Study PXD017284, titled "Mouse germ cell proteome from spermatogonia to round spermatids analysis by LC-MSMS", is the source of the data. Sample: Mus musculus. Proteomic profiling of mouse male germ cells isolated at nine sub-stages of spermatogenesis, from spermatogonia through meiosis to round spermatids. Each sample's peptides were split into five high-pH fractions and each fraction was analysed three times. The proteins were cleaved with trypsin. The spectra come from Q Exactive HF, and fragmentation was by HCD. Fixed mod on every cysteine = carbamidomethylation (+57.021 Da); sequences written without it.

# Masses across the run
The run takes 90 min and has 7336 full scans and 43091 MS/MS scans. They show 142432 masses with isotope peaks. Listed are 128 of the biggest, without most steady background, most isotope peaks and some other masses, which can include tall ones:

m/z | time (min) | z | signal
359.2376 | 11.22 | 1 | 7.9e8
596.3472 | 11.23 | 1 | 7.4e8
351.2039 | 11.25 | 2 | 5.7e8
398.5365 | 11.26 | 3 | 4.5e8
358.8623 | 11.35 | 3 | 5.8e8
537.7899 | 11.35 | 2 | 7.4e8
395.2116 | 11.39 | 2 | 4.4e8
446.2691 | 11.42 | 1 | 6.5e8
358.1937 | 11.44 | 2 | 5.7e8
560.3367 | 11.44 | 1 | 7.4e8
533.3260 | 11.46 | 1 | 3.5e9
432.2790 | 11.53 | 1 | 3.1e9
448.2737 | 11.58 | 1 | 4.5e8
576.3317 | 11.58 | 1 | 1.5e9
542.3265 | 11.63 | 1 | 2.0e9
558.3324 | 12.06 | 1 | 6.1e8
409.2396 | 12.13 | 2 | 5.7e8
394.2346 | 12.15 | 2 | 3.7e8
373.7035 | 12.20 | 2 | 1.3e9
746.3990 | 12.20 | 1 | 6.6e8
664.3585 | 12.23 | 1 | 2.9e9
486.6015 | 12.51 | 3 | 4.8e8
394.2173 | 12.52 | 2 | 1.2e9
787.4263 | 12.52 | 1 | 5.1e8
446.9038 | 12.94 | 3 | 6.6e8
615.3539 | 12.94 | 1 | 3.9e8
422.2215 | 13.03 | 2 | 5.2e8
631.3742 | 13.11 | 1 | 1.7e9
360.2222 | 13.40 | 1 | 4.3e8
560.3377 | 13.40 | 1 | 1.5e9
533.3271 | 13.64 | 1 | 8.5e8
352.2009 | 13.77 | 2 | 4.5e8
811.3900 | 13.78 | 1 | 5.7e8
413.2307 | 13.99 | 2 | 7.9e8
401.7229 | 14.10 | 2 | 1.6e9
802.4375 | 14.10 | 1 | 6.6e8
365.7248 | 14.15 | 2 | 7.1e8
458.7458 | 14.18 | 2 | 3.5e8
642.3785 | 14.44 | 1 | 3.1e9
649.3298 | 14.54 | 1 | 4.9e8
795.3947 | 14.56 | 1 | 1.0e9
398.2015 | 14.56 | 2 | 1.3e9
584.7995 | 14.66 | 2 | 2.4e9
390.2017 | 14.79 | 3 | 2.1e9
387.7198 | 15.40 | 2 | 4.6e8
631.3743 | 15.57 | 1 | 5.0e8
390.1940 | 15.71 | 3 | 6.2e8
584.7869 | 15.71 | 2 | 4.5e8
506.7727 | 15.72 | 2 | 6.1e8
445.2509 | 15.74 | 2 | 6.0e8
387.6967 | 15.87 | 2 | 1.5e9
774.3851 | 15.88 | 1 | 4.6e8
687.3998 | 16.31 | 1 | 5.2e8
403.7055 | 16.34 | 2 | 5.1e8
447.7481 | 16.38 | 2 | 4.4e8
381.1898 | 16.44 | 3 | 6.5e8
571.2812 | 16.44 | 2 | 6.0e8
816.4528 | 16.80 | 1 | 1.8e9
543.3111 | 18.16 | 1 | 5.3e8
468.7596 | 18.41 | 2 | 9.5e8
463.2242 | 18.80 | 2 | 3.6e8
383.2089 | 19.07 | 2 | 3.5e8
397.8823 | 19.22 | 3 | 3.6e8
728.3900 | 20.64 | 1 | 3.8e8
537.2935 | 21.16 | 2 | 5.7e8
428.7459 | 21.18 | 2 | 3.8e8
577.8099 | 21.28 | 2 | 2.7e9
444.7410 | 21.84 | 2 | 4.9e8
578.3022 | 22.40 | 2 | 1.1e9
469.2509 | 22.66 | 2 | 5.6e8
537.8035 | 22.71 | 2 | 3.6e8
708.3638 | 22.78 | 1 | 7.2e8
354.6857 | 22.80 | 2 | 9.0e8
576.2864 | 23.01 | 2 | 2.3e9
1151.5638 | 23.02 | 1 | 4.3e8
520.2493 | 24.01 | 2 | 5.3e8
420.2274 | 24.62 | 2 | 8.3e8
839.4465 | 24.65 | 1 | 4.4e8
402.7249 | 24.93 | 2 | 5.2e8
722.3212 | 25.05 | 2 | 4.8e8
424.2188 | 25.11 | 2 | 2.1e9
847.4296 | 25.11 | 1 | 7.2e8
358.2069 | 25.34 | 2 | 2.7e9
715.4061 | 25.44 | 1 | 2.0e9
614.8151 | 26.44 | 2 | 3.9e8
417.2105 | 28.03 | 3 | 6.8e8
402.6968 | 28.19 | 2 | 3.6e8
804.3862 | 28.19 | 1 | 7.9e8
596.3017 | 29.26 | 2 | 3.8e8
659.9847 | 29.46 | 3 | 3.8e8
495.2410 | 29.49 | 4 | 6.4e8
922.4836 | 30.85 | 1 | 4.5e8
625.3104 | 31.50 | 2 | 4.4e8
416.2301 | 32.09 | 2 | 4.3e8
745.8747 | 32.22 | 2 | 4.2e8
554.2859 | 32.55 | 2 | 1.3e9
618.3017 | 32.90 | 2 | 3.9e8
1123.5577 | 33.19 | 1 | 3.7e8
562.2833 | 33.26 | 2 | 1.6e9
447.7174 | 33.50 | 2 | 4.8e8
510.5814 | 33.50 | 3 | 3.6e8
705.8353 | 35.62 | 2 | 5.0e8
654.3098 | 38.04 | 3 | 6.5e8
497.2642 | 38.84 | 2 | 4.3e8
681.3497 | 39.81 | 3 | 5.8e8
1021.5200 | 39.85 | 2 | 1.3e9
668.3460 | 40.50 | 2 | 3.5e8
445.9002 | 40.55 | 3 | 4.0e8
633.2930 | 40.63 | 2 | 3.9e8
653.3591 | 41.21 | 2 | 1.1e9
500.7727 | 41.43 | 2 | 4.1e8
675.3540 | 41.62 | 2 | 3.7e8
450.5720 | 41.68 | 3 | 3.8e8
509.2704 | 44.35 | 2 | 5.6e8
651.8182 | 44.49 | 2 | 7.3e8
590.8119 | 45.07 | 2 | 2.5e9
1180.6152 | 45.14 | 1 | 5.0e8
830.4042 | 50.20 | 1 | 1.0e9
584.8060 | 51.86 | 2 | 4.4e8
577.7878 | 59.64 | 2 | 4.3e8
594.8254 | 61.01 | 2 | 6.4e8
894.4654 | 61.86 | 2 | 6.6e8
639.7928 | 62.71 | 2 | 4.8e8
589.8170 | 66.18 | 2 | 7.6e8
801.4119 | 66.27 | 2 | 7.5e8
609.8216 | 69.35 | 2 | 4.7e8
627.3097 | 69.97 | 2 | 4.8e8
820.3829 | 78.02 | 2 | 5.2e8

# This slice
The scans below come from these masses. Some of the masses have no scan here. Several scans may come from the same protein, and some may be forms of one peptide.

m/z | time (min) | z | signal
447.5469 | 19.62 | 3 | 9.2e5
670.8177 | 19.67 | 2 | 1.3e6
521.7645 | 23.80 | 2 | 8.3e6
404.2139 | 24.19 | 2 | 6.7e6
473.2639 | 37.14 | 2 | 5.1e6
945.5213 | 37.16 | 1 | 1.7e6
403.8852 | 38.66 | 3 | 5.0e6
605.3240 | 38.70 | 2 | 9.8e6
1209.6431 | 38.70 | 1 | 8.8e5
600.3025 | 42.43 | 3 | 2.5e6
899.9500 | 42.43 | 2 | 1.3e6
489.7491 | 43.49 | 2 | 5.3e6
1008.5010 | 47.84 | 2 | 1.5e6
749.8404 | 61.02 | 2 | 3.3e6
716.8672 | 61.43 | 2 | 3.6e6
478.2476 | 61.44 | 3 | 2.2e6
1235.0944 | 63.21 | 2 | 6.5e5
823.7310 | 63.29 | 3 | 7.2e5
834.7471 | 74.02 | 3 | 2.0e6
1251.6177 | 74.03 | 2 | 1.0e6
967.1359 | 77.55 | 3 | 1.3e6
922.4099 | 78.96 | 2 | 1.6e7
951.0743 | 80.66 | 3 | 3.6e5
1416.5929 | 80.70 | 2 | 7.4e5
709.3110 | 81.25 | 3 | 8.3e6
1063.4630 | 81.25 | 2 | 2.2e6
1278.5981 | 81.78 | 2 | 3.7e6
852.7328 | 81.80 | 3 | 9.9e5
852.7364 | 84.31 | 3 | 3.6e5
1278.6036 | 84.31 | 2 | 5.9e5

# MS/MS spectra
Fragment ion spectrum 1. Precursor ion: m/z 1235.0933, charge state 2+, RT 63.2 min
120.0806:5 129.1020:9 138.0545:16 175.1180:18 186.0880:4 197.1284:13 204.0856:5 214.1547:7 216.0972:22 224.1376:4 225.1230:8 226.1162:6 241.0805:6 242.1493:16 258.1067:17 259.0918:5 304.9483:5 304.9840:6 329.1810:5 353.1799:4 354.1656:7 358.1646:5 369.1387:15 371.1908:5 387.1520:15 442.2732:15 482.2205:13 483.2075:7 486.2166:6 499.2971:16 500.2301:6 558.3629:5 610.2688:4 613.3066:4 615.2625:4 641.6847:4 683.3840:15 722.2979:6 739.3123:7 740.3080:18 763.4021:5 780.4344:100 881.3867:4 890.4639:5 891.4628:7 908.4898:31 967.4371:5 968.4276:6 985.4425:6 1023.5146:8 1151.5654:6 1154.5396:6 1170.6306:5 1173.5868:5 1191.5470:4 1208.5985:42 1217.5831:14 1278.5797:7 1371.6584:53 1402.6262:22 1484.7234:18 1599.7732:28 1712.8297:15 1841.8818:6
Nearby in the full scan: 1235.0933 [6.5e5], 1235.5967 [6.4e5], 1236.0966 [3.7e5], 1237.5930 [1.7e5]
First choice: QLEEQELDIYGQDQPPSGPGLR
Confidence: near certain
Next best: nothing close
From: ATP-dependent RNA helicase TDRD9 (Tdrd9, Q14BI7)
Identified fragments: y8+ 780.4344, y13+ 1371.6584, y12+ 1208.5985, y9+ 908.4898, y15+ 1599.7732, y14+ 1484.7234, y1+ 175.1180, b6-NH3+ 740.3080, EQ internal 258.1067, y5+ 499.2971, b2+ 242.1493, y7+ 683.3840, EEQ-H2O internal 369.1387, EEQ internal 387.1520, y16+ 1712.8297, y4+ 442.2732, b4-H2O+ 482.2205, y10+ 1023.5146, b2-NH3+ 225.1230, b3-NH3+ 354.1656, y9-NH3+ 891.4628, a2+ 214.1547, b4-NH3+ 483.2075, b6-H2O+ 739.3123, b8-NH3+ 968.4276, b4+ 500.2301, b8+ 985.4425, y17+ 1841.8818, EE-H2O internal 241.0805, QP internal 226.1162, QELD internal 486.2166, y11+ 1151.5654, y8-NH3+ 763.4021, b8-H2O+ 967.4371, b3+ 371.1908, EE internal 259.0918, b2-H2O+ 224.1376, b3-H2O+ 353.1799, GQ internal 186.0880

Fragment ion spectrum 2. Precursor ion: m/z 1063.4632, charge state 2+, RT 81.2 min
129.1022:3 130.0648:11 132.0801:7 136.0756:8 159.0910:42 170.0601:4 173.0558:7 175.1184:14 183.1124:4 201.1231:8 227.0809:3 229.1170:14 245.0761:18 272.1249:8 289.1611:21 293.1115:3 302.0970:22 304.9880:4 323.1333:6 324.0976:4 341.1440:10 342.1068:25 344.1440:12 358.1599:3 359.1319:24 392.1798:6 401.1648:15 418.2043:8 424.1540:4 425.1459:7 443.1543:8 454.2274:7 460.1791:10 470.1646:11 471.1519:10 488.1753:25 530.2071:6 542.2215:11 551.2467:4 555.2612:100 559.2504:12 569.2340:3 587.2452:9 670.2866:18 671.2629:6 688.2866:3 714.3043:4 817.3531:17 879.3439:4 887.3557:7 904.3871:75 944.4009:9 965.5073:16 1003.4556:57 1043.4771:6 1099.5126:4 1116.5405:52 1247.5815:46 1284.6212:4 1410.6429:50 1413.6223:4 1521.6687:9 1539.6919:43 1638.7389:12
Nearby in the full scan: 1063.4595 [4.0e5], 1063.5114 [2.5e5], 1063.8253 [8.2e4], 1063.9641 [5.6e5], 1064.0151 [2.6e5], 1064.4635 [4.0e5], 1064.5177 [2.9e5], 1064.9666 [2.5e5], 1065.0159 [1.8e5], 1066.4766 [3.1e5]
First choice: WGDEVEYMLVSFDHENR
Confidence: near certain
Next best: nothing close
From: Glutamate--cysteine ligase catalytic subunit (Gclc, P97494)
Identified fragments: y4+ 555.2612, y7+ 904.3871, y8+ 1003.4556, y9+ 1116.5405, y11+ 1410.6429, y10+ 1247.5815, y12+ 1539.6919, imm. W 159.0910, b4+ 488.1753, b3+ 359.1319, GDE internal 302.0970, y2+ 289.1611, y5+ 670.2866, DE internal 245.0761, y6+ 817.3531, GDEV internal 401.1648, EV internal 229.1170, y1+ 175.1184, DEV internal 344.1440, a5+ 559.2504, y13+ 1638.7389, b4-H2O+ 470.1646, a4+ 460.1791, y12-H2O+ 1521.6687, b5+ 587.2452, y3+ 418.2043, EV-CO internal 201.1231, imm. Y 136.0756, y7-NH3+ 887.3557, GD internal 173.0558, VEY internal 392.1798, EYM internal 424.1540, b7+ 879.3439, y9-NH3+ 1099.5126, EVE internal 358.1599, EY internal 293.1115, b5-H2O+ 569.2340

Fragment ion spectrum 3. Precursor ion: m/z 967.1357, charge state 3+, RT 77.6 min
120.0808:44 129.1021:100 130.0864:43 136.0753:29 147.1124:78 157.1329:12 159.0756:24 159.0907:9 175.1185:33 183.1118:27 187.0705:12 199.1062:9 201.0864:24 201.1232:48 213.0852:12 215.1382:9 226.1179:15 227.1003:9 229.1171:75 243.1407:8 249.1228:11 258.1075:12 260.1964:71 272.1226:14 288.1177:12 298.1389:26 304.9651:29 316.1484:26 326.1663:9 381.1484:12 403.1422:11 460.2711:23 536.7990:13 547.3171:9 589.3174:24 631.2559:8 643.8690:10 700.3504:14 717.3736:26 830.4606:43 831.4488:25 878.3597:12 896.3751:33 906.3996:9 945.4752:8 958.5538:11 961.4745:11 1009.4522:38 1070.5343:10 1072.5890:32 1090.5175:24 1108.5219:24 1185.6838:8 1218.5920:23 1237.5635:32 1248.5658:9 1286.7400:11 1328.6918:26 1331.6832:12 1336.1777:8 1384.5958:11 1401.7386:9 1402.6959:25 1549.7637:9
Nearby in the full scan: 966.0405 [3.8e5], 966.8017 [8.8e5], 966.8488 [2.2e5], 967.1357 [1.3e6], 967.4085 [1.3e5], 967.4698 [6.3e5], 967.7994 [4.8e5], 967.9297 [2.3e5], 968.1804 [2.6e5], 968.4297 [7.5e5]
First choice: LDSAEDQHLVEMEDTLNKLQEAEIK selected as M+1
Confidence: near certain
Next best: nothing close
From: CAP-Gly domain-containing linker protein 1 (Clip1, Q922J3)
Identified fragments: y1-H2O+ 129.1021, y1+ 147.1124, b2+ 229.1171, y2+ 260.1964, a2+ 201.1232, y1-NH3+ 130.0864, y7+ 830.4606, b9+ 1009.4522, b8+ 896.3751, y9+ 1072.5890, b11+ 1237.5635, b3+ 316.1484, b3-H2O+ 298.1389, y6+ 717.3736, SA internal 159.0756, AE internal 201.0864, b10-H2O+ 1090.5175, y5+ 589.3174, b10+ 1108.5219, y4+ 460.2711, y6-NH3+ 700.3504, y9++ 536.7990, SAE internal 288.1177, DQH internal 381.1484, QE internal 258.1075, b8-H2O+ 878.3597, y11+ 1286.7400, DSAE internal 403.1422, y8+ 958.5538, y18++ 1070.5343, y11++ 643.8690, y12+ 1401.7386, TL internal 215.1382, b6+ 631.2559, y10+ 1185.6838, y16++ 945.4752

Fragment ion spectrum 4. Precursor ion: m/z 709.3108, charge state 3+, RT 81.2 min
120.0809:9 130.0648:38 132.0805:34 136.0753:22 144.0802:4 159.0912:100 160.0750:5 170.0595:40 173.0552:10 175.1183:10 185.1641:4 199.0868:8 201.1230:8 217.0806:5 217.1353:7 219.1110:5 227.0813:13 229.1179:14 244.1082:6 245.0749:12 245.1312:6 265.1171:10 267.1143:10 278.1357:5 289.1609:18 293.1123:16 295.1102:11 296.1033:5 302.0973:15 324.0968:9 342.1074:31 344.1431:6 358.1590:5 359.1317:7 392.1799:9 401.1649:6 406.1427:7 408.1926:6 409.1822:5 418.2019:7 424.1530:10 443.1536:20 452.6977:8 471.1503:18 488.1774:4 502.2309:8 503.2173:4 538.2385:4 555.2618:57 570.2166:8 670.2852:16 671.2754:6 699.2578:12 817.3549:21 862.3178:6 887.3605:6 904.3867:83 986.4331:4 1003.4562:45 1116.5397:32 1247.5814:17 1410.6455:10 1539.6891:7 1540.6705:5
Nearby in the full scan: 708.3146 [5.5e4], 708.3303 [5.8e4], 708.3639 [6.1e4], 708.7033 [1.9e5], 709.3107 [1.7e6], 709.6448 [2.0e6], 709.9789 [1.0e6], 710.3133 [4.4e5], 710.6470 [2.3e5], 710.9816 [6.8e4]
The same neutral mass as scan 2, in a different charge state and at about the same time. The peaks in common include that scan's y5+, y6+, y7+, y8+, y9+, y10+, y11+ and y12+.
First choice: WGDEVEYMLVSFDHENR
Confidence: near certain
Next best: nothing close
From: Glutamate--cysteine ligase catalytic subunit (Gclc, P97494)
Identified fragments: imm. W 159.0912, y7+ 904.3867, y4+ 555.2618, y8+ 1003.4562, y9+ 1116.5397, imm. Y 136.0753, y6+ 817.3549, y2+ 289.1609, y10+ 1247.5814, EY internal 293.1123, y5+ 670.2852, GDE internal 302.0973, EV internal 229.1179, DE internal 245.0749, YM internal 295.1102, EYM internal 424.1530, y11+ 1410.6455, y1+ 175.1183, EY-CO internal 265.1171, YM-CO internal 267.1143, GD internal 173.0552, imm. F 120.0809, VEY internal 392.1799, y7++ 452.6977, y8++ 502.2309, EV-CO internal 201.1230, y3+ 418.2019, y12+ 1539.6891, EYM-H2O internal 406.1427, b3+ 359.1317, ML-CO internal 217.1353, ML internal 245.1312, b2+ 244.1082, YML internal 408.1926, DEV internal 344.1431, y7-NH3+ 887.3605, GDEV internal 401.1649, y4++ 278.1357, y6++ 409.1822, EVE internal 358.1590, DE-CO internal 217.0806, y8-NH3+ 986.4331, y4-NH3+ 538.2385, b4+ 488.1774

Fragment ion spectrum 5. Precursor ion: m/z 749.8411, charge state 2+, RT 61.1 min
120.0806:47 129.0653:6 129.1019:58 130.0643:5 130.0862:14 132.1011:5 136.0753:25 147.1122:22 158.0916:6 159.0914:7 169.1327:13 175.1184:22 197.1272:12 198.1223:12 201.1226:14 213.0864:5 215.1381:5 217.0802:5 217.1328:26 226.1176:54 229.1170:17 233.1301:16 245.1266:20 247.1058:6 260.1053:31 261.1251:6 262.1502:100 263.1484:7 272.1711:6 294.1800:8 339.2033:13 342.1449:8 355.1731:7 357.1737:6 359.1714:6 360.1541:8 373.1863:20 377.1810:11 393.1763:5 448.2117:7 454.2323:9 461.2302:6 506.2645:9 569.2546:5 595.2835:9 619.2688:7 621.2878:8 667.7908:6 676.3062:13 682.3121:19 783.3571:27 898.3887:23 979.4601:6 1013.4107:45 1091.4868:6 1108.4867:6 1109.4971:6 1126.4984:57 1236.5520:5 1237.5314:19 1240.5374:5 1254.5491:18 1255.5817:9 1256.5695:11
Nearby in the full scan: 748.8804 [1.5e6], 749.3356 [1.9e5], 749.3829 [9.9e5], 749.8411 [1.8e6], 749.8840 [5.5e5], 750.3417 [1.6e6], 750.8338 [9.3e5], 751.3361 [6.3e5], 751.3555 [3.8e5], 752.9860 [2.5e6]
First choice: FPQLDDTSFAN(deam)SR
Confidence: near certain
Next best: nothing close
From: Fatty acid synthase (Fasn, P19096)
Identified fragments: y2+ 262.1502, y10+ 1126.4984, PQ internal 226.1176, imm. F 120.0806, y9+ 1013.4107, y7+ 783.3571, a2+ 217.1328, y8+ 898.3887, y1+ 175.1184, b3+ 373.1863, b2+ 245.1266, y6+ 682.3121, b11+ 1237.5314, y11+ 1254.5491, LD internal 229.1170, LD-CO internal 201.1226, PQL internal 339.2033, y12++ 676.3062, PQ-CO internal 198.1223, y3+ 377.1810, y5+ 595.2835, y3-NH3+ 360.1541, y4+ 448.2117, y11-NH3++ 619.2688, b3-H2O+ 355.1731, y10-H2O+ 13C 1109.4971, y3-H2O+ 359.1714, y10-H2O+ 1108.4867, y1-NH3+ 158.0916, y12-NH3++ 667.7908, QLD internal 357.1737, y11-H2O+ 1236.5520, PQLDD internal 569.2546, DT internal 217.0802

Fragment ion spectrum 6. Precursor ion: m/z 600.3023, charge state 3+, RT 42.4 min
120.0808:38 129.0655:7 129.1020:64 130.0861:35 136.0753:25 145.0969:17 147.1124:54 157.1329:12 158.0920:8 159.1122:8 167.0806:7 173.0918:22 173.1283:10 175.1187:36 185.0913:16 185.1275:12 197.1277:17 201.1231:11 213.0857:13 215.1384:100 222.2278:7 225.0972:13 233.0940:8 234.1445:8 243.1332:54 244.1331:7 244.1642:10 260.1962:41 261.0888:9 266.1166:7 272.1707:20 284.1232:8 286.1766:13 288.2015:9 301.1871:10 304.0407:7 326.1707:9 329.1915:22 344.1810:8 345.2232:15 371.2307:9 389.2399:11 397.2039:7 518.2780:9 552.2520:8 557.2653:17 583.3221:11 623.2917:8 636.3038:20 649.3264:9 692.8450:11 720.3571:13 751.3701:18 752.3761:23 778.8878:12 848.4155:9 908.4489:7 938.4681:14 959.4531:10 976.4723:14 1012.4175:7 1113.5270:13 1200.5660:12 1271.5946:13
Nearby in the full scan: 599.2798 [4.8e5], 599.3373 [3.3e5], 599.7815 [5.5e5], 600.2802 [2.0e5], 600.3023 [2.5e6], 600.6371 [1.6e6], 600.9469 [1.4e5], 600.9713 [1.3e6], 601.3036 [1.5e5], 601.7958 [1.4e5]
First choice: LETAIASHQQAMEELK
Confidence: near certain
Next best: nothing close
From: CAP-Gly domain-containing linker protein 1 (Clip1, Q922J3)
Identified fragments: a2+ 215.1384, y1-H2O+ 129.1020, b2+ 243.1332, y1+ 147.1124, y2+ 260.1962, y1-NH3+ 130.0861, TA internal 173.0918, y11++ 636.3038, y9++ 557.2653, TA-CO internal 145.0969, y8+ 976.4723, SH internal 225.0972, y9+ 1113.5270, y6+ 720.3571, y11+ 1271.5946, TAI internal 286.1766, AI internal 185.1275, y14++ 778.8878, AI-CO internal 157.1329, y10+ 1200.5660, y12++ 692.8450, y3+ 389.2399, y8-NH3+ 959.4531, b3-H2O+ 326.1707, y3-H2O+ 371.2307, y7+ 848.4155, y5+ 649.3264, ME internal 261.0888, y4+ 518.2780, b3+ 344.1810, ME-CO internal 233.0940, b4-H2O+ 397.2039

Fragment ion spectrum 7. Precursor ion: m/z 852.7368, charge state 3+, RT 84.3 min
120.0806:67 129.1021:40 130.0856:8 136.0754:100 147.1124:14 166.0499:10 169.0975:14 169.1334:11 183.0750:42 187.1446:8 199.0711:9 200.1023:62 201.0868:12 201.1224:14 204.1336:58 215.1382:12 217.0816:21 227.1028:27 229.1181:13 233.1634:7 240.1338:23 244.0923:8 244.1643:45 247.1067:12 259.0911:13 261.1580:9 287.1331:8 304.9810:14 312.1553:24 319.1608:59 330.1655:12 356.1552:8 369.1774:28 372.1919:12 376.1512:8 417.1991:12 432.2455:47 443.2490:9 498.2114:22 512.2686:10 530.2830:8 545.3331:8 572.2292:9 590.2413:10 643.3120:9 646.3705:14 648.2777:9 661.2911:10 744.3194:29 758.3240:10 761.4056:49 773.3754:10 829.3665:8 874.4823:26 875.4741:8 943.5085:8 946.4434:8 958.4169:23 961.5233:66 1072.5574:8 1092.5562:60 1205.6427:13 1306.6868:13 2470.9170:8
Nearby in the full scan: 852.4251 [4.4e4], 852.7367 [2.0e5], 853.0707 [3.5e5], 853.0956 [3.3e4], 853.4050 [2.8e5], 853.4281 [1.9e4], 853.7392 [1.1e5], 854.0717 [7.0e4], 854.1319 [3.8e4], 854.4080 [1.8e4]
First choice: AQSSSEPAAEEYTLMSIDTIIN(deam)GK
Confidence: near certain
Next best: nothing close
From: Glutamate--cysteine ligase catalytic subunit (Gclc, P97494)
Identified fragments: imm. Y 136.0754, y9+ 961.5233, b2+ 200.1023, y10+ 1092.5562, y3+ 319.1608, y2+ 204.1336, y7+ 761.4056, y4+ 432.2455, b2-NH3+ 183.0750, y1-H2O+ 129.1021, EPAA internal 369.1774, EP internal 227.1028, y8+ 874.4823, IDT-H2O internal 312.1553, PAA internal 240.1338, b10+ 958.4169, SE internal 217.0816, y6+ 646.3705, y1+ 147.1124, SI internal 201.1224, PA internal 169.0975, y11+ 1205.6427, EE internal 259.0911, ID internal 229.1181, y12+ 1306.6868, SIDT internal 417.1991, IDT internal 330.1655, AE internal 201.0868, TL internal 215.1382, b8+ 758.3240, b6+ 590.2413, SE-H2O internal 199.0711, b6-H2O+ 572.2292, IDTI internal 443.2490, TL-CO internal 187.1446, b9+ 829.3665, y1-NH3+ 130.0856, b3+ 287.1331, y9-H2O+ 943.5085, b4-H2O+ 356.1552, y5+ 545.3331

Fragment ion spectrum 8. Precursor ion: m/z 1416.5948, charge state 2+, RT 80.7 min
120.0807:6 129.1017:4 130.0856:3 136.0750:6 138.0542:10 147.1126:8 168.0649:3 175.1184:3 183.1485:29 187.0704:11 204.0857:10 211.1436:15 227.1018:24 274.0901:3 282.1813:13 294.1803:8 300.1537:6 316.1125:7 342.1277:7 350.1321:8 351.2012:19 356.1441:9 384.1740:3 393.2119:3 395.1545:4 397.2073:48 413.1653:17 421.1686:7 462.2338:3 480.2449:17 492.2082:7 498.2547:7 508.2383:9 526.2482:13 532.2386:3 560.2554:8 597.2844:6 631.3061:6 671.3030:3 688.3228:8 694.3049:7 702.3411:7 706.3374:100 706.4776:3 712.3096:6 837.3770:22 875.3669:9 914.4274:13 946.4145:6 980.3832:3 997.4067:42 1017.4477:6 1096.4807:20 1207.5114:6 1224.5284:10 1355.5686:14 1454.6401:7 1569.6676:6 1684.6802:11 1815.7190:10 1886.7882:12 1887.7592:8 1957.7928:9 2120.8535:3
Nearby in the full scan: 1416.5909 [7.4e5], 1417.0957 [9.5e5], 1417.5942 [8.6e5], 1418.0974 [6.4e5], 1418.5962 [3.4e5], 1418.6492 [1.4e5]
First choice: ADEPIADYAAMDDVMQVCMPEEGFK
Confidence: near certain
Next best: nothing close
From: Ubiquitin carboxyl-terminal hydrolase 48 (Usp48, Q3V0C5)
Identified fragments: y6+ 706.3374, PIAD internal 397.2073, y8+ 997.4067, PI-CO internal 183.1485, EP internal 227.1018, y7+ 837.3770, y9+ 1096.4807, y3+ 351.2012, b4+ 413.1653, y4+ 480.2449, PI internal 211.1436, y11+ 1355.5686, b5+ 526.2482, PIA internal 282.1813, y16+ 1886.7882, b2+ 187.0704, y14+ 1684.6802, y10+ 1224.5284, y15+ 1815.7190, b8+ 875.3669, b5-H2O+ 508.2383, PEE internal 356.1441, y17+ 1957.7928, ADY internal 350.1321, y2+ 294.1803, y1+ 147.1126, y6-H2O+ 688.3228, b3+ 316.1125, ADYA internal 421.1686, y12+ 1454.6401, DEP internal 342.1277, a5+ 498.2547, b7-H2O+ 694.3049, b6+ 597.2844, imm. Y 136.0750, imm. F 120.0807, y13+ 1569.6676, b7+ 712.3096, b10+ 1017.4477, b9+ 946.4145, IAD internal 300.1537, PIADYA internal 631.3061, y10-NH3+ 1207.5114, y1-H2O+ 129.1017, b4-H2O+ 395.1545, y1-NH3+ 130.0856, y4-H2O+ 462.2338, y8-NH3+ 980.3832, y18+ 2120.8535

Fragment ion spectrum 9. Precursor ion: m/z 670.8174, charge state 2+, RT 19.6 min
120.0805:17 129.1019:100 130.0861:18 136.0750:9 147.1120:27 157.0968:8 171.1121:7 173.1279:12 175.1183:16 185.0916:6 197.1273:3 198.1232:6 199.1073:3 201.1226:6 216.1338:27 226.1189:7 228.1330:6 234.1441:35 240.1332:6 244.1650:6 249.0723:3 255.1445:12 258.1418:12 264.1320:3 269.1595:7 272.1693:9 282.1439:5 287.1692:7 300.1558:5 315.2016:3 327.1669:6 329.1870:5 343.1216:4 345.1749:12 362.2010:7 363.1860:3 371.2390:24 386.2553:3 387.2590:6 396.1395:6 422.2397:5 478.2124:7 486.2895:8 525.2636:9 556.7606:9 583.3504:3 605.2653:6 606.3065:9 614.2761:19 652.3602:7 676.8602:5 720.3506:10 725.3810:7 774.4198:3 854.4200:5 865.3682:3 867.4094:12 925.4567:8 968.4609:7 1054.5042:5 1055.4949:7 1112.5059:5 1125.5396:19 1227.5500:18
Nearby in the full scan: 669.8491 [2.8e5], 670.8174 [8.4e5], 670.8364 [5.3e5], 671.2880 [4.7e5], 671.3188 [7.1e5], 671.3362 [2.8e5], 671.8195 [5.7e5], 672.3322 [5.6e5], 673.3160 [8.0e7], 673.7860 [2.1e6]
First choice: IN(deam)GSTFNKDESK
Confidence: near certain
Next best: nothing close
From: Ubiquitin carboxyl-terminal hydrolase 48 (Usp48, Q3V0C5)
Identified fragments: y1-H2O+ 129.1019, y2+ 234.1441, y1+ 147.1120, y2-H2O+ 216.1338, y11++ 614.2761, y11+ 1227.5500, y1-NH3+ 130.0861, imm. F 120.0805, a3+ 258.1418, y7+ 867.4094, y3-H2O+ 345.1749, y6+ 720.3506, y10++ 556.7606, y5+ 606.3065, y8+ 968.4609, y9+ 1055.4949, y4+ 478.2124, y11-H2O++ 605.2653, a2+ 201.1226, y10+ 1112.5059, y3+ 363.1860

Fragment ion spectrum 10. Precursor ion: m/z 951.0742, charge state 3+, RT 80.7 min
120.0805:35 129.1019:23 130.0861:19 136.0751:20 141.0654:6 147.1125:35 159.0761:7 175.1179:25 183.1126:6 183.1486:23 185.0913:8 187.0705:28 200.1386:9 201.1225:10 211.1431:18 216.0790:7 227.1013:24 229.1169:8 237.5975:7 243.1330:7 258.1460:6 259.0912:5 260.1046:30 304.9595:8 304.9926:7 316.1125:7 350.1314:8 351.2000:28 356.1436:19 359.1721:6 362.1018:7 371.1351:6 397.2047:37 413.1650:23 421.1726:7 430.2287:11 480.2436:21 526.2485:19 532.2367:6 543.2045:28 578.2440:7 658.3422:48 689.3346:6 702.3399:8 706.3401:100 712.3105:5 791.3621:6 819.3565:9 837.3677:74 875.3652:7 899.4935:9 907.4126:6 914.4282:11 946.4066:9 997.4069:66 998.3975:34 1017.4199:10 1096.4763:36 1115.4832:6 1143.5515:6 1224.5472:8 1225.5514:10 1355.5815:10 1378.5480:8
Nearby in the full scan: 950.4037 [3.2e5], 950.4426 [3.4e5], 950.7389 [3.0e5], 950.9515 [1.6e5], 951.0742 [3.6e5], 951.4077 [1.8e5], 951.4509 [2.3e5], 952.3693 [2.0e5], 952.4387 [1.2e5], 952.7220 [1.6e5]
First choice: ADEPIADYAAM(ox)DDVMQVCMPEEGFK selected as M+3
Confidence: toss-up
Next best: ADEPIADYAAMDDVM(ox)QVCMPEEGFK selected as M+3 (long shot)
The site of the modification is ambiguous.
From: Ubiquitin carboxyl-terminal hydrolase 48 (Usp48, Q3V0C5)
Identified fragments for the first candidate: y6+ 706.3401, y7+ 837.3677, y8+ 997.4069, PIAD internal 397.2047, y9+ 1096.4763, imm. F 120.0805, y1+ 147.1125, MQ internal 260.1046, b2+ 187.0705, y3+ 351.2000, EP internal 227.1013, y1-H2O+ 129.1019, PI-CO internal 183.1486, b4+ 413.1650, y4+ 480.2436, imm. Y 136.0751, y1-NH3+ 130.0861, b5+ 526.2485, PEE internal 356.1436, PI internal 211.1431, y11+ 1355.5815, y10+ 13C 1225.5514, y7-H2O+ 819.3565, b9+ 946.4066, ADY internal 350.1314, y10+ 1224.5472, ADYA internal 421.1726, b3+ 316.1125, b8+ 875.3652, a2+ 159.0761, VMQ internal 359.1721, EE internal 259.0912, b7+ 712.3105

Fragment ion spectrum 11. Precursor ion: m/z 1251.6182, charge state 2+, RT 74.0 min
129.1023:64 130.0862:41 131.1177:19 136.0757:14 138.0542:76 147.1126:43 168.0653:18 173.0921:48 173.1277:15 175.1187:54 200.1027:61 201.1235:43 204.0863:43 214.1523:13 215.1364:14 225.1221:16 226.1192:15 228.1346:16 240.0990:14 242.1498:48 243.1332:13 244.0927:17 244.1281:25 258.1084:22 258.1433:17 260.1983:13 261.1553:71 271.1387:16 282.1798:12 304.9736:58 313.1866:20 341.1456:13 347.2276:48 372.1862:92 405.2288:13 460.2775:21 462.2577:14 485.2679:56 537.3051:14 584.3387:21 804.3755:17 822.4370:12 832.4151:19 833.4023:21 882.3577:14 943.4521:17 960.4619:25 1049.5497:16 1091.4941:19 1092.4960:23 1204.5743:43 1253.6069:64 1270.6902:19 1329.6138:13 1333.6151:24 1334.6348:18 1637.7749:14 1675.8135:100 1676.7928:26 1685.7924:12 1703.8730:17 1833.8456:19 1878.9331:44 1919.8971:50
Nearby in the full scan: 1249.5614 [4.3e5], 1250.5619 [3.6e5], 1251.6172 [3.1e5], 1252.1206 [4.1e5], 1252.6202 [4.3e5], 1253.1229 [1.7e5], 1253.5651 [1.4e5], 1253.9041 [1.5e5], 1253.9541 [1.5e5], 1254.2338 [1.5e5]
First choice: TAAQIVSEQQLELMQDQEALEK
Confidence: near certain
Next best: nothing close
From: Glutamyl-tRNA(Gln) amidotransferase subunit B, mitochondrial (Gatb, Q99JT1)
Identified fragments: b4+ 372.1862, y1-H2O+ 129.1023, b5+ 485.2679, b2+ 173.0921, y1+ 147.1126, y10+ 1204.5743, y1-NH3+ 130.0862, y8+ 960.4619, b3+ 244.1281, y11+ 1333.6151, y9+ 13C 1092.4960, b6+ 584.3387, y4+ 460.2775, AQI internal 313.1866, y9+ 1091.4941, y7+ 832.4151, y2-H2O+ 258.1433, y8-NH3+ 943.4521, AAQ internal 271.1387, b3-H2O+ 226.1192, y14-NH3+ 1685.7924

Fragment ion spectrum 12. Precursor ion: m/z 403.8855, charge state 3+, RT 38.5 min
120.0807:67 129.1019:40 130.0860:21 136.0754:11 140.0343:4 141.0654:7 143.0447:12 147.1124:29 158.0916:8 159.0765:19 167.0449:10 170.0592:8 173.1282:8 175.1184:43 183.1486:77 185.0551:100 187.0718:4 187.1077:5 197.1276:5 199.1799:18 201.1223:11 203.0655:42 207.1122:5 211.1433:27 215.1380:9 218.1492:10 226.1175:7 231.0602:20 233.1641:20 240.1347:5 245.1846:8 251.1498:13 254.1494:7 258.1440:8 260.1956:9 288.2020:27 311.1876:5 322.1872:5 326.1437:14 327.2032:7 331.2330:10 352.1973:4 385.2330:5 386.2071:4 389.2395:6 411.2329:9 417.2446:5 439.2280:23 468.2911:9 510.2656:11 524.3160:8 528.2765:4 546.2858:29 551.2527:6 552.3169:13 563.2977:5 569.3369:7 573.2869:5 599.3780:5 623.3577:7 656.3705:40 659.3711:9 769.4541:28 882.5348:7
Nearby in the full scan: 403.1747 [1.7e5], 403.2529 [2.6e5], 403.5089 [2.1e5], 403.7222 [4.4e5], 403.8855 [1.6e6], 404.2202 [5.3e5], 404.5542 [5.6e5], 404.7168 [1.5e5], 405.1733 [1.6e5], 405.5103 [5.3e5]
First choice: DDPIISTHLAK
Confidence: near certain
Next best: nothing close
From: 26S proteasome non-ATPase regulatory subunit 11 (Psmd11, Q8BG32)
Identified fragments: a2+ 203.0655, y1-H2O+ 129.1019, y6+ 656.3705, y1+ 147.1124, y7+ 769.4541, ISTH internal 439.2280, y1-NH3+ 130.0860, b2+ 231.0602, STH internal 326.1437, y5-NH3+ 552.3169, y2-NH3+ 201.1223, y2+ 218.1492, y3+ 331.2330, y4+ 468.2911, y5+ 569.3369, y9+++ 327.2032, y8+ 882.5348, HLA internal 322.1872, y7++ 385.2330, THL internal 352.1973

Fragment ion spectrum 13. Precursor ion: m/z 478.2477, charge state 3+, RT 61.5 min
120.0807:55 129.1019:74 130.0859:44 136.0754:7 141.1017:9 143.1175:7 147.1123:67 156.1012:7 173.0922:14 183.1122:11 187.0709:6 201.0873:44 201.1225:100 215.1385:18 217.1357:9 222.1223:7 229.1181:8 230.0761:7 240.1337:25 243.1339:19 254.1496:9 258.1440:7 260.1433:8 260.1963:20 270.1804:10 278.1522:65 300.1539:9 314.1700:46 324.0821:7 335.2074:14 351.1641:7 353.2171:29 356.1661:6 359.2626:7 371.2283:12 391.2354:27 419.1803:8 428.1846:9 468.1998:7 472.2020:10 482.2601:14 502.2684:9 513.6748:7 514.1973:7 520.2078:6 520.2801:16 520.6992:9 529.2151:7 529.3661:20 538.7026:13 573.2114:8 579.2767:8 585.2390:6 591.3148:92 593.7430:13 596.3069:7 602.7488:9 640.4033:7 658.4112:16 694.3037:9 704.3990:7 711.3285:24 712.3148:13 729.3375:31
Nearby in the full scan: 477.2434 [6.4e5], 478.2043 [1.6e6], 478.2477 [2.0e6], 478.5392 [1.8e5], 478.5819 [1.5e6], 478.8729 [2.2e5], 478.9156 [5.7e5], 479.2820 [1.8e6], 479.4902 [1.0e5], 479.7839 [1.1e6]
First choice: EKLENDIAEIMK
Confidence: near certain
Next best: nothing close
From: CAP-Gly domain-containing linker protein 1 (Clip1, Q922J3)
Identified fragments: DI-CO internal 201.1225, y5+ 591.3148, y1-H2O+ 129.1019, y1+ 147.1123, y2+ 278.1522, IAE internal 314.1700, y1-NH3+ 130.0859, AE internal 201.0873, b6+ 729.3375, b3-H2O+ 353.2171, y3+ 391.2354, b2-H2O+ 240.1337, b6-H2O+ 711.3285, LE internal 243.1339, LE-CO internal 215.1385, y4+ 520.2801, b4-H2O+ 482.2601, AE-CO internal 173.0922, b6-NH3+ 712.3148, b3+ 371.2283, LEND internal 472.2020, DIA internal 300.1539, y4-H2O+ 502.2684, DI internal 229.1181, y2-H2O+ 260.1433, ND internal 230.0761, b2+ 258.1440, b5-H2O+ 596.3069, y6+ 704.3990, b6-H2O++ 356.1661

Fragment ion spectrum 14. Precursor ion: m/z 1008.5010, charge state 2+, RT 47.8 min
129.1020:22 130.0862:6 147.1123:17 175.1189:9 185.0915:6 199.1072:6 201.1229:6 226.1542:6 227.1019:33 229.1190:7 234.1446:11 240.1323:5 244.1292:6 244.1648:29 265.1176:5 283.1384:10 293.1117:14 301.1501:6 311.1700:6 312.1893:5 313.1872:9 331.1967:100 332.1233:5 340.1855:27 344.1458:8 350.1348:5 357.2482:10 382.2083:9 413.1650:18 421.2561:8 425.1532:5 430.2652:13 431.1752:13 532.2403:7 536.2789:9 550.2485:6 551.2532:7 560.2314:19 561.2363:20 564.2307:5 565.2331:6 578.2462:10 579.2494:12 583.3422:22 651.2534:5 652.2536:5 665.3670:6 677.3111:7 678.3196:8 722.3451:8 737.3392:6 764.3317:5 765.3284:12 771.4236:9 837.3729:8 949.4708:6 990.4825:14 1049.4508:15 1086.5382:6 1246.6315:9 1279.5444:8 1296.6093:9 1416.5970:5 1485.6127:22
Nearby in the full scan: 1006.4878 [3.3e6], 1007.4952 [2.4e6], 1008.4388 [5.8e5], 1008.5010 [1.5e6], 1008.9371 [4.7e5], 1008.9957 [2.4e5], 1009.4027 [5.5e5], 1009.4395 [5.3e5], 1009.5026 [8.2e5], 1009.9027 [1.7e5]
First choice: MEKEELAVHGLLESSSEK
Confidence: toss-up
Next best: nothing close
From: Transforming acidic coiled-coil-containing protein 1 (Tacc1, Q6Y685), if the peptide is right
Identified fragments: y1-H2O+ 129.1020, y1+ 147.1123, y10+ 1086.5382, y1-NH3+ 130.0862, y9+ 949.4708

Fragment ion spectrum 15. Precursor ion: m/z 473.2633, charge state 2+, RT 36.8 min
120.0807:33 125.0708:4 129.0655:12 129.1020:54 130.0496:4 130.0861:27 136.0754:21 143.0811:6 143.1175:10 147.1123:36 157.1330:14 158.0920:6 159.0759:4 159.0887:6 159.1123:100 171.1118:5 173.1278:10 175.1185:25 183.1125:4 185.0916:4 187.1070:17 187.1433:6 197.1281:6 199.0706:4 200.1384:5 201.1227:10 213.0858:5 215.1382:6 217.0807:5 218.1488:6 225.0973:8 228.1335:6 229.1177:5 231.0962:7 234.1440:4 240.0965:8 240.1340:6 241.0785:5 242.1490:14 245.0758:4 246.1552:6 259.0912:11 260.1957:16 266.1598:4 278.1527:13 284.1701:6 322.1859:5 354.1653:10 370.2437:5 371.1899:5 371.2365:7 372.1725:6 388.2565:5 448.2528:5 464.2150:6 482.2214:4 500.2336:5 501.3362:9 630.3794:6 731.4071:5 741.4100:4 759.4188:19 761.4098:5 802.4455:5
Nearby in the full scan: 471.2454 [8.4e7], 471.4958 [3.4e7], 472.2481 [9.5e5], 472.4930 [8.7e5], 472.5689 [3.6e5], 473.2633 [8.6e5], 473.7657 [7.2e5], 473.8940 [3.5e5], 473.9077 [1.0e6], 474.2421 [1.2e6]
First choice: SVEELQLK
Confidence: near certain
Next best: nothing close
From: CAP-Gly domain-containing linker protein 1 (Clip1, Q922J3)
Identified fragments: a2+ 159.1123, y1-H2O+ 129.1020, y1+ 147.1123, y1-NH3+ 130.0861, y6+ 759.4188, b2+ 187.1070, y2+ 260.1957, EEL-H2O internal 354.1653, y4+ 501.3362, EEL internal 372.1725, y5+ 630.3794, y3-H2O+ 370.2437, ELQ internal 371.1899, y3+ 388.2565, EELQ internal 500.2336, y6-H2O+ 741.4100

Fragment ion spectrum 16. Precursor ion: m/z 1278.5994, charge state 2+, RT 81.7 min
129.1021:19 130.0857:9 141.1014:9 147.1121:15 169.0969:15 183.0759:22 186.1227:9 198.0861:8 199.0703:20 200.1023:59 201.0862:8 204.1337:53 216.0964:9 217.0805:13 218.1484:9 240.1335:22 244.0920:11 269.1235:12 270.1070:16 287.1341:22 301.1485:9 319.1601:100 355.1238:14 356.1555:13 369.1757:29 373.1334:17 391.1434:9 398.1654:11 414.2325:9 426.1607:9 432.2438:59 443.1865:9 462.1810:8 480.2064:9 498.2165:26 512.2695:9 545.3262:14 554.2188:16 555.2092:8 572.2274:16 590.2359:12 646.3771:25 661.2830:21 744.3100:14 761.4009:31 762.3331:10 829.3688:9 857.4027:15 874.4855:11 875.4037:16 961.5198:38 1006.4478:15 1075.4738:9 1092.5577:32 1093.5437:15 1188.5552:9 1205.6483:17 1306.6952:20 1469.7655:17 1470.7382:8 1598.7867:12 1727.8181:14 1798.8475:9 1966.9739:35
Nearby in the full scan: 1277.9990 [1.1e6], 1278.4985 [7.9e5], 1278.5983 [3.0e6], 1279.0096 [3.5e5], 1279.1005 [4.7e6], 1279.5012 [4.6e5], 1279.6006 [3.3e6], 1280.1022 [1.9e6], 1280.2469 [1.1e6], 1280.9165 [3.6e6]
Same neutral mass as scan 7, in a different charge state, but 3 min earlier. Shared peaks include scan 7's y5+, y6+, y7+, y8+, y9+, y10+, y11+ and y12+.
First choice: AQSSSEPAAEEYTLMSIDTIIN(deam)GK
Confidence: near certain
Next best: nothing close
From: Glutamate--cysteine ligase catalytic subunit (Gclc, P97494)
Identified fragments: y3+ 319.1601, y4+ 432.2438, b2+ 200.1023, y2+ 204.1337, y9+ 961.5198, y18+ 1966.9739, y10+ 1092.5577, y7+ 761.4009, EPAA internal 369.1757, PAAEE internal 498.2165, y6+ 646.3771, PAA internal 240.1335, b3+ 287.1341, b2-NH3+ 183.0759, PAAEEY internal 661.2830, SE-H2O internal 199.0703, y12+ 1306.6952, y1-H2O+ 129.1021, y13+ 1469.7655, y11+ 1205.6483, b3-NH3+ 270.1070, b6-H2O+ 572.2274, PA internal 169.0969, y1+ 147.1121, y5+ 545.3262, y15+ 1727.8181, SE internal 217.0805, b4-H2O+ 356.1555, b6+ 590.2359, b3-H2O+ 269.1235, y14+ 1598.7867, y8+ 874.4855, QS internal 216.0964, y4-H2O+ 414.2325, y3-H2O+ 301.1485, y1-NH3+ 130.0857, PA-CO internal 141.1014, b5-H2O+ 443.1865, y2-H2O+ 186.1227, y16+ 1798.8475, b9+ 829.3688, SSSE internal 391.1434, QS-H2O internal 198.0861, AE internal 201.0862

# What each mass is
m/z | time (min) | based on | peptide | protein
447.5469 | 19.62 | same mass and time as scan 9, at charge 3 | IN(deam)GSTFNKDESK | Usp48
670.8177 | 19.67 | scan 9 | IN(deam)GSTFNKDESK | Usp48
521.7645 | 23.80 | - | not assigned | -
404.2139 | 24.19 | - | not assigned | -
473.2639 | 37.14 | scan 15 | SVEELQLK | Clip1
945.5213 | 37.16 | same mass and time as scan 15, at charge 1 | SVEELQLK | Clip1
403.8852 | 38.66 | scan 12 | DDPIISTHLAK | Psmd11
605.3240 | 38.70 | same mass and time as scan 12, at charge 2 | DDPIISTHLAK | Psmd11
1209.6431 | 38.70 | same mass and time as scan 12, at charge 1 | DDPIISTHLAK | Psmd11
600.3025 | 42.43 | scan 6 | LETAIASHQQAMEELK | Clip1
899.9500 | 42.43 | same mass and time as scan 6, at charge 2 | LETAIASHQQAMEELK | Clip1
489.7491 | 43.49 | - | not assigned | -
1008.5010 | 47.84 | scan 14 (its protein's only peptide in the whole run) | MEKEELAVHGLLESSSEK (uncertain) | Tacc1, if the peptide is right (rests on one peptide)
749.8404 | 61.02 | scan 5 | FPQLDDTSFAN(deam)SR | Fasn
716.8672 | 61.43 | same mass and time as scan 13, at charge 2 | EKLENDIAEIMK | Clip1
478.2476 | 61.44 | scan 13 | EKLENDIAEIMK | Clip1
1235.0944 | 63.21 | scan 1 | QLEEQELDIYGQDQPPSGPGLR | Tdrd9
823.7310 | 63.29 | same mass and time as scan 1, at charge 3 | QLEEQELDIYGQDQPPSGPGLR | Tdrd9
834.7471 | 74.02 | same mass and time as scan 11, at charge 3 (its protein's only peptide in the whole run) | TAAQIVSEQQLELMQDQEALEK | Gatb (rests on one peptide)
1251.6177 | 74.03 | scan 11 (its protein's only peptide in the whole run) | TAAQIVSEQQLELMQDQEALEK | Gatb (rests on one peptide)
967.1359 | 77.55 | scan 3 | LDSAEDQHLVEMEDTLNKLQEAEIK selected as M+1 | Clip1
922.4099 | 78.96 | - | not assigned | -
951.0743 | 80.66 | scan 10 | ADEPIADYAAM(ox)DDVMQVCMPEEGFK selected as M+3 (site uncertain) | Usp48
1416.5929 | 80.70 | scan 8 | ADEPIADYAAMDDVMQVCMPEEGFK | Usp48
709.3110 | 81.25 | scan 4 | WGDEVEYMLVSFDHENR | Gclc
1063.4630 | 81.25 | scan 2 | WGDEVEYMLVSFDHENR | Gclc
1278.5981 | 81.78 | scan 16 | AQSSSEPAAEEYTLMSIDTIIN(deam)GK | Gclc
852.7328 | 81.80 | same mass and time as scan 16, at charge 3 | AQSSSEPAAEEYTLMSIDTIIN(deam)GK | Gclc
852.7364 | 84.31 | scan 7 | AQSSSEPAAEEYTLMSIDTIIN(deam)GK | Gclc
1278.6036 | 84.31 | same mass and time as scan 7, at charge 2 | AQSSSEPAAEEYTLMSIDTIIN(deam)GK | Gclc

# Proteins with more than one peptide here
- Scans 2, 4, 7 and 16: 2 peptides of Glutamate--cysteine ligase catalytic subunit (Gclc, P97494). These scans cover residues 47-63 and 504-527 of its 637 residues.
- Scans 3, 6, 13 and 15: 4 peptides of CAP-Gly domain-containing linker protein 1 (Clip1, Q922J3). These scans cover residues 580-595, 670-694, 877-888 and 910-917 of its 1391 residues.
- Scans 8, 9 and 10: 2 peptides of Ubiquitin carboxyl-terminal hydrolase 48 (Usp48, Q3V0C5). These scans cover residues 622-633 and 1021-1045 of its 1052 residues.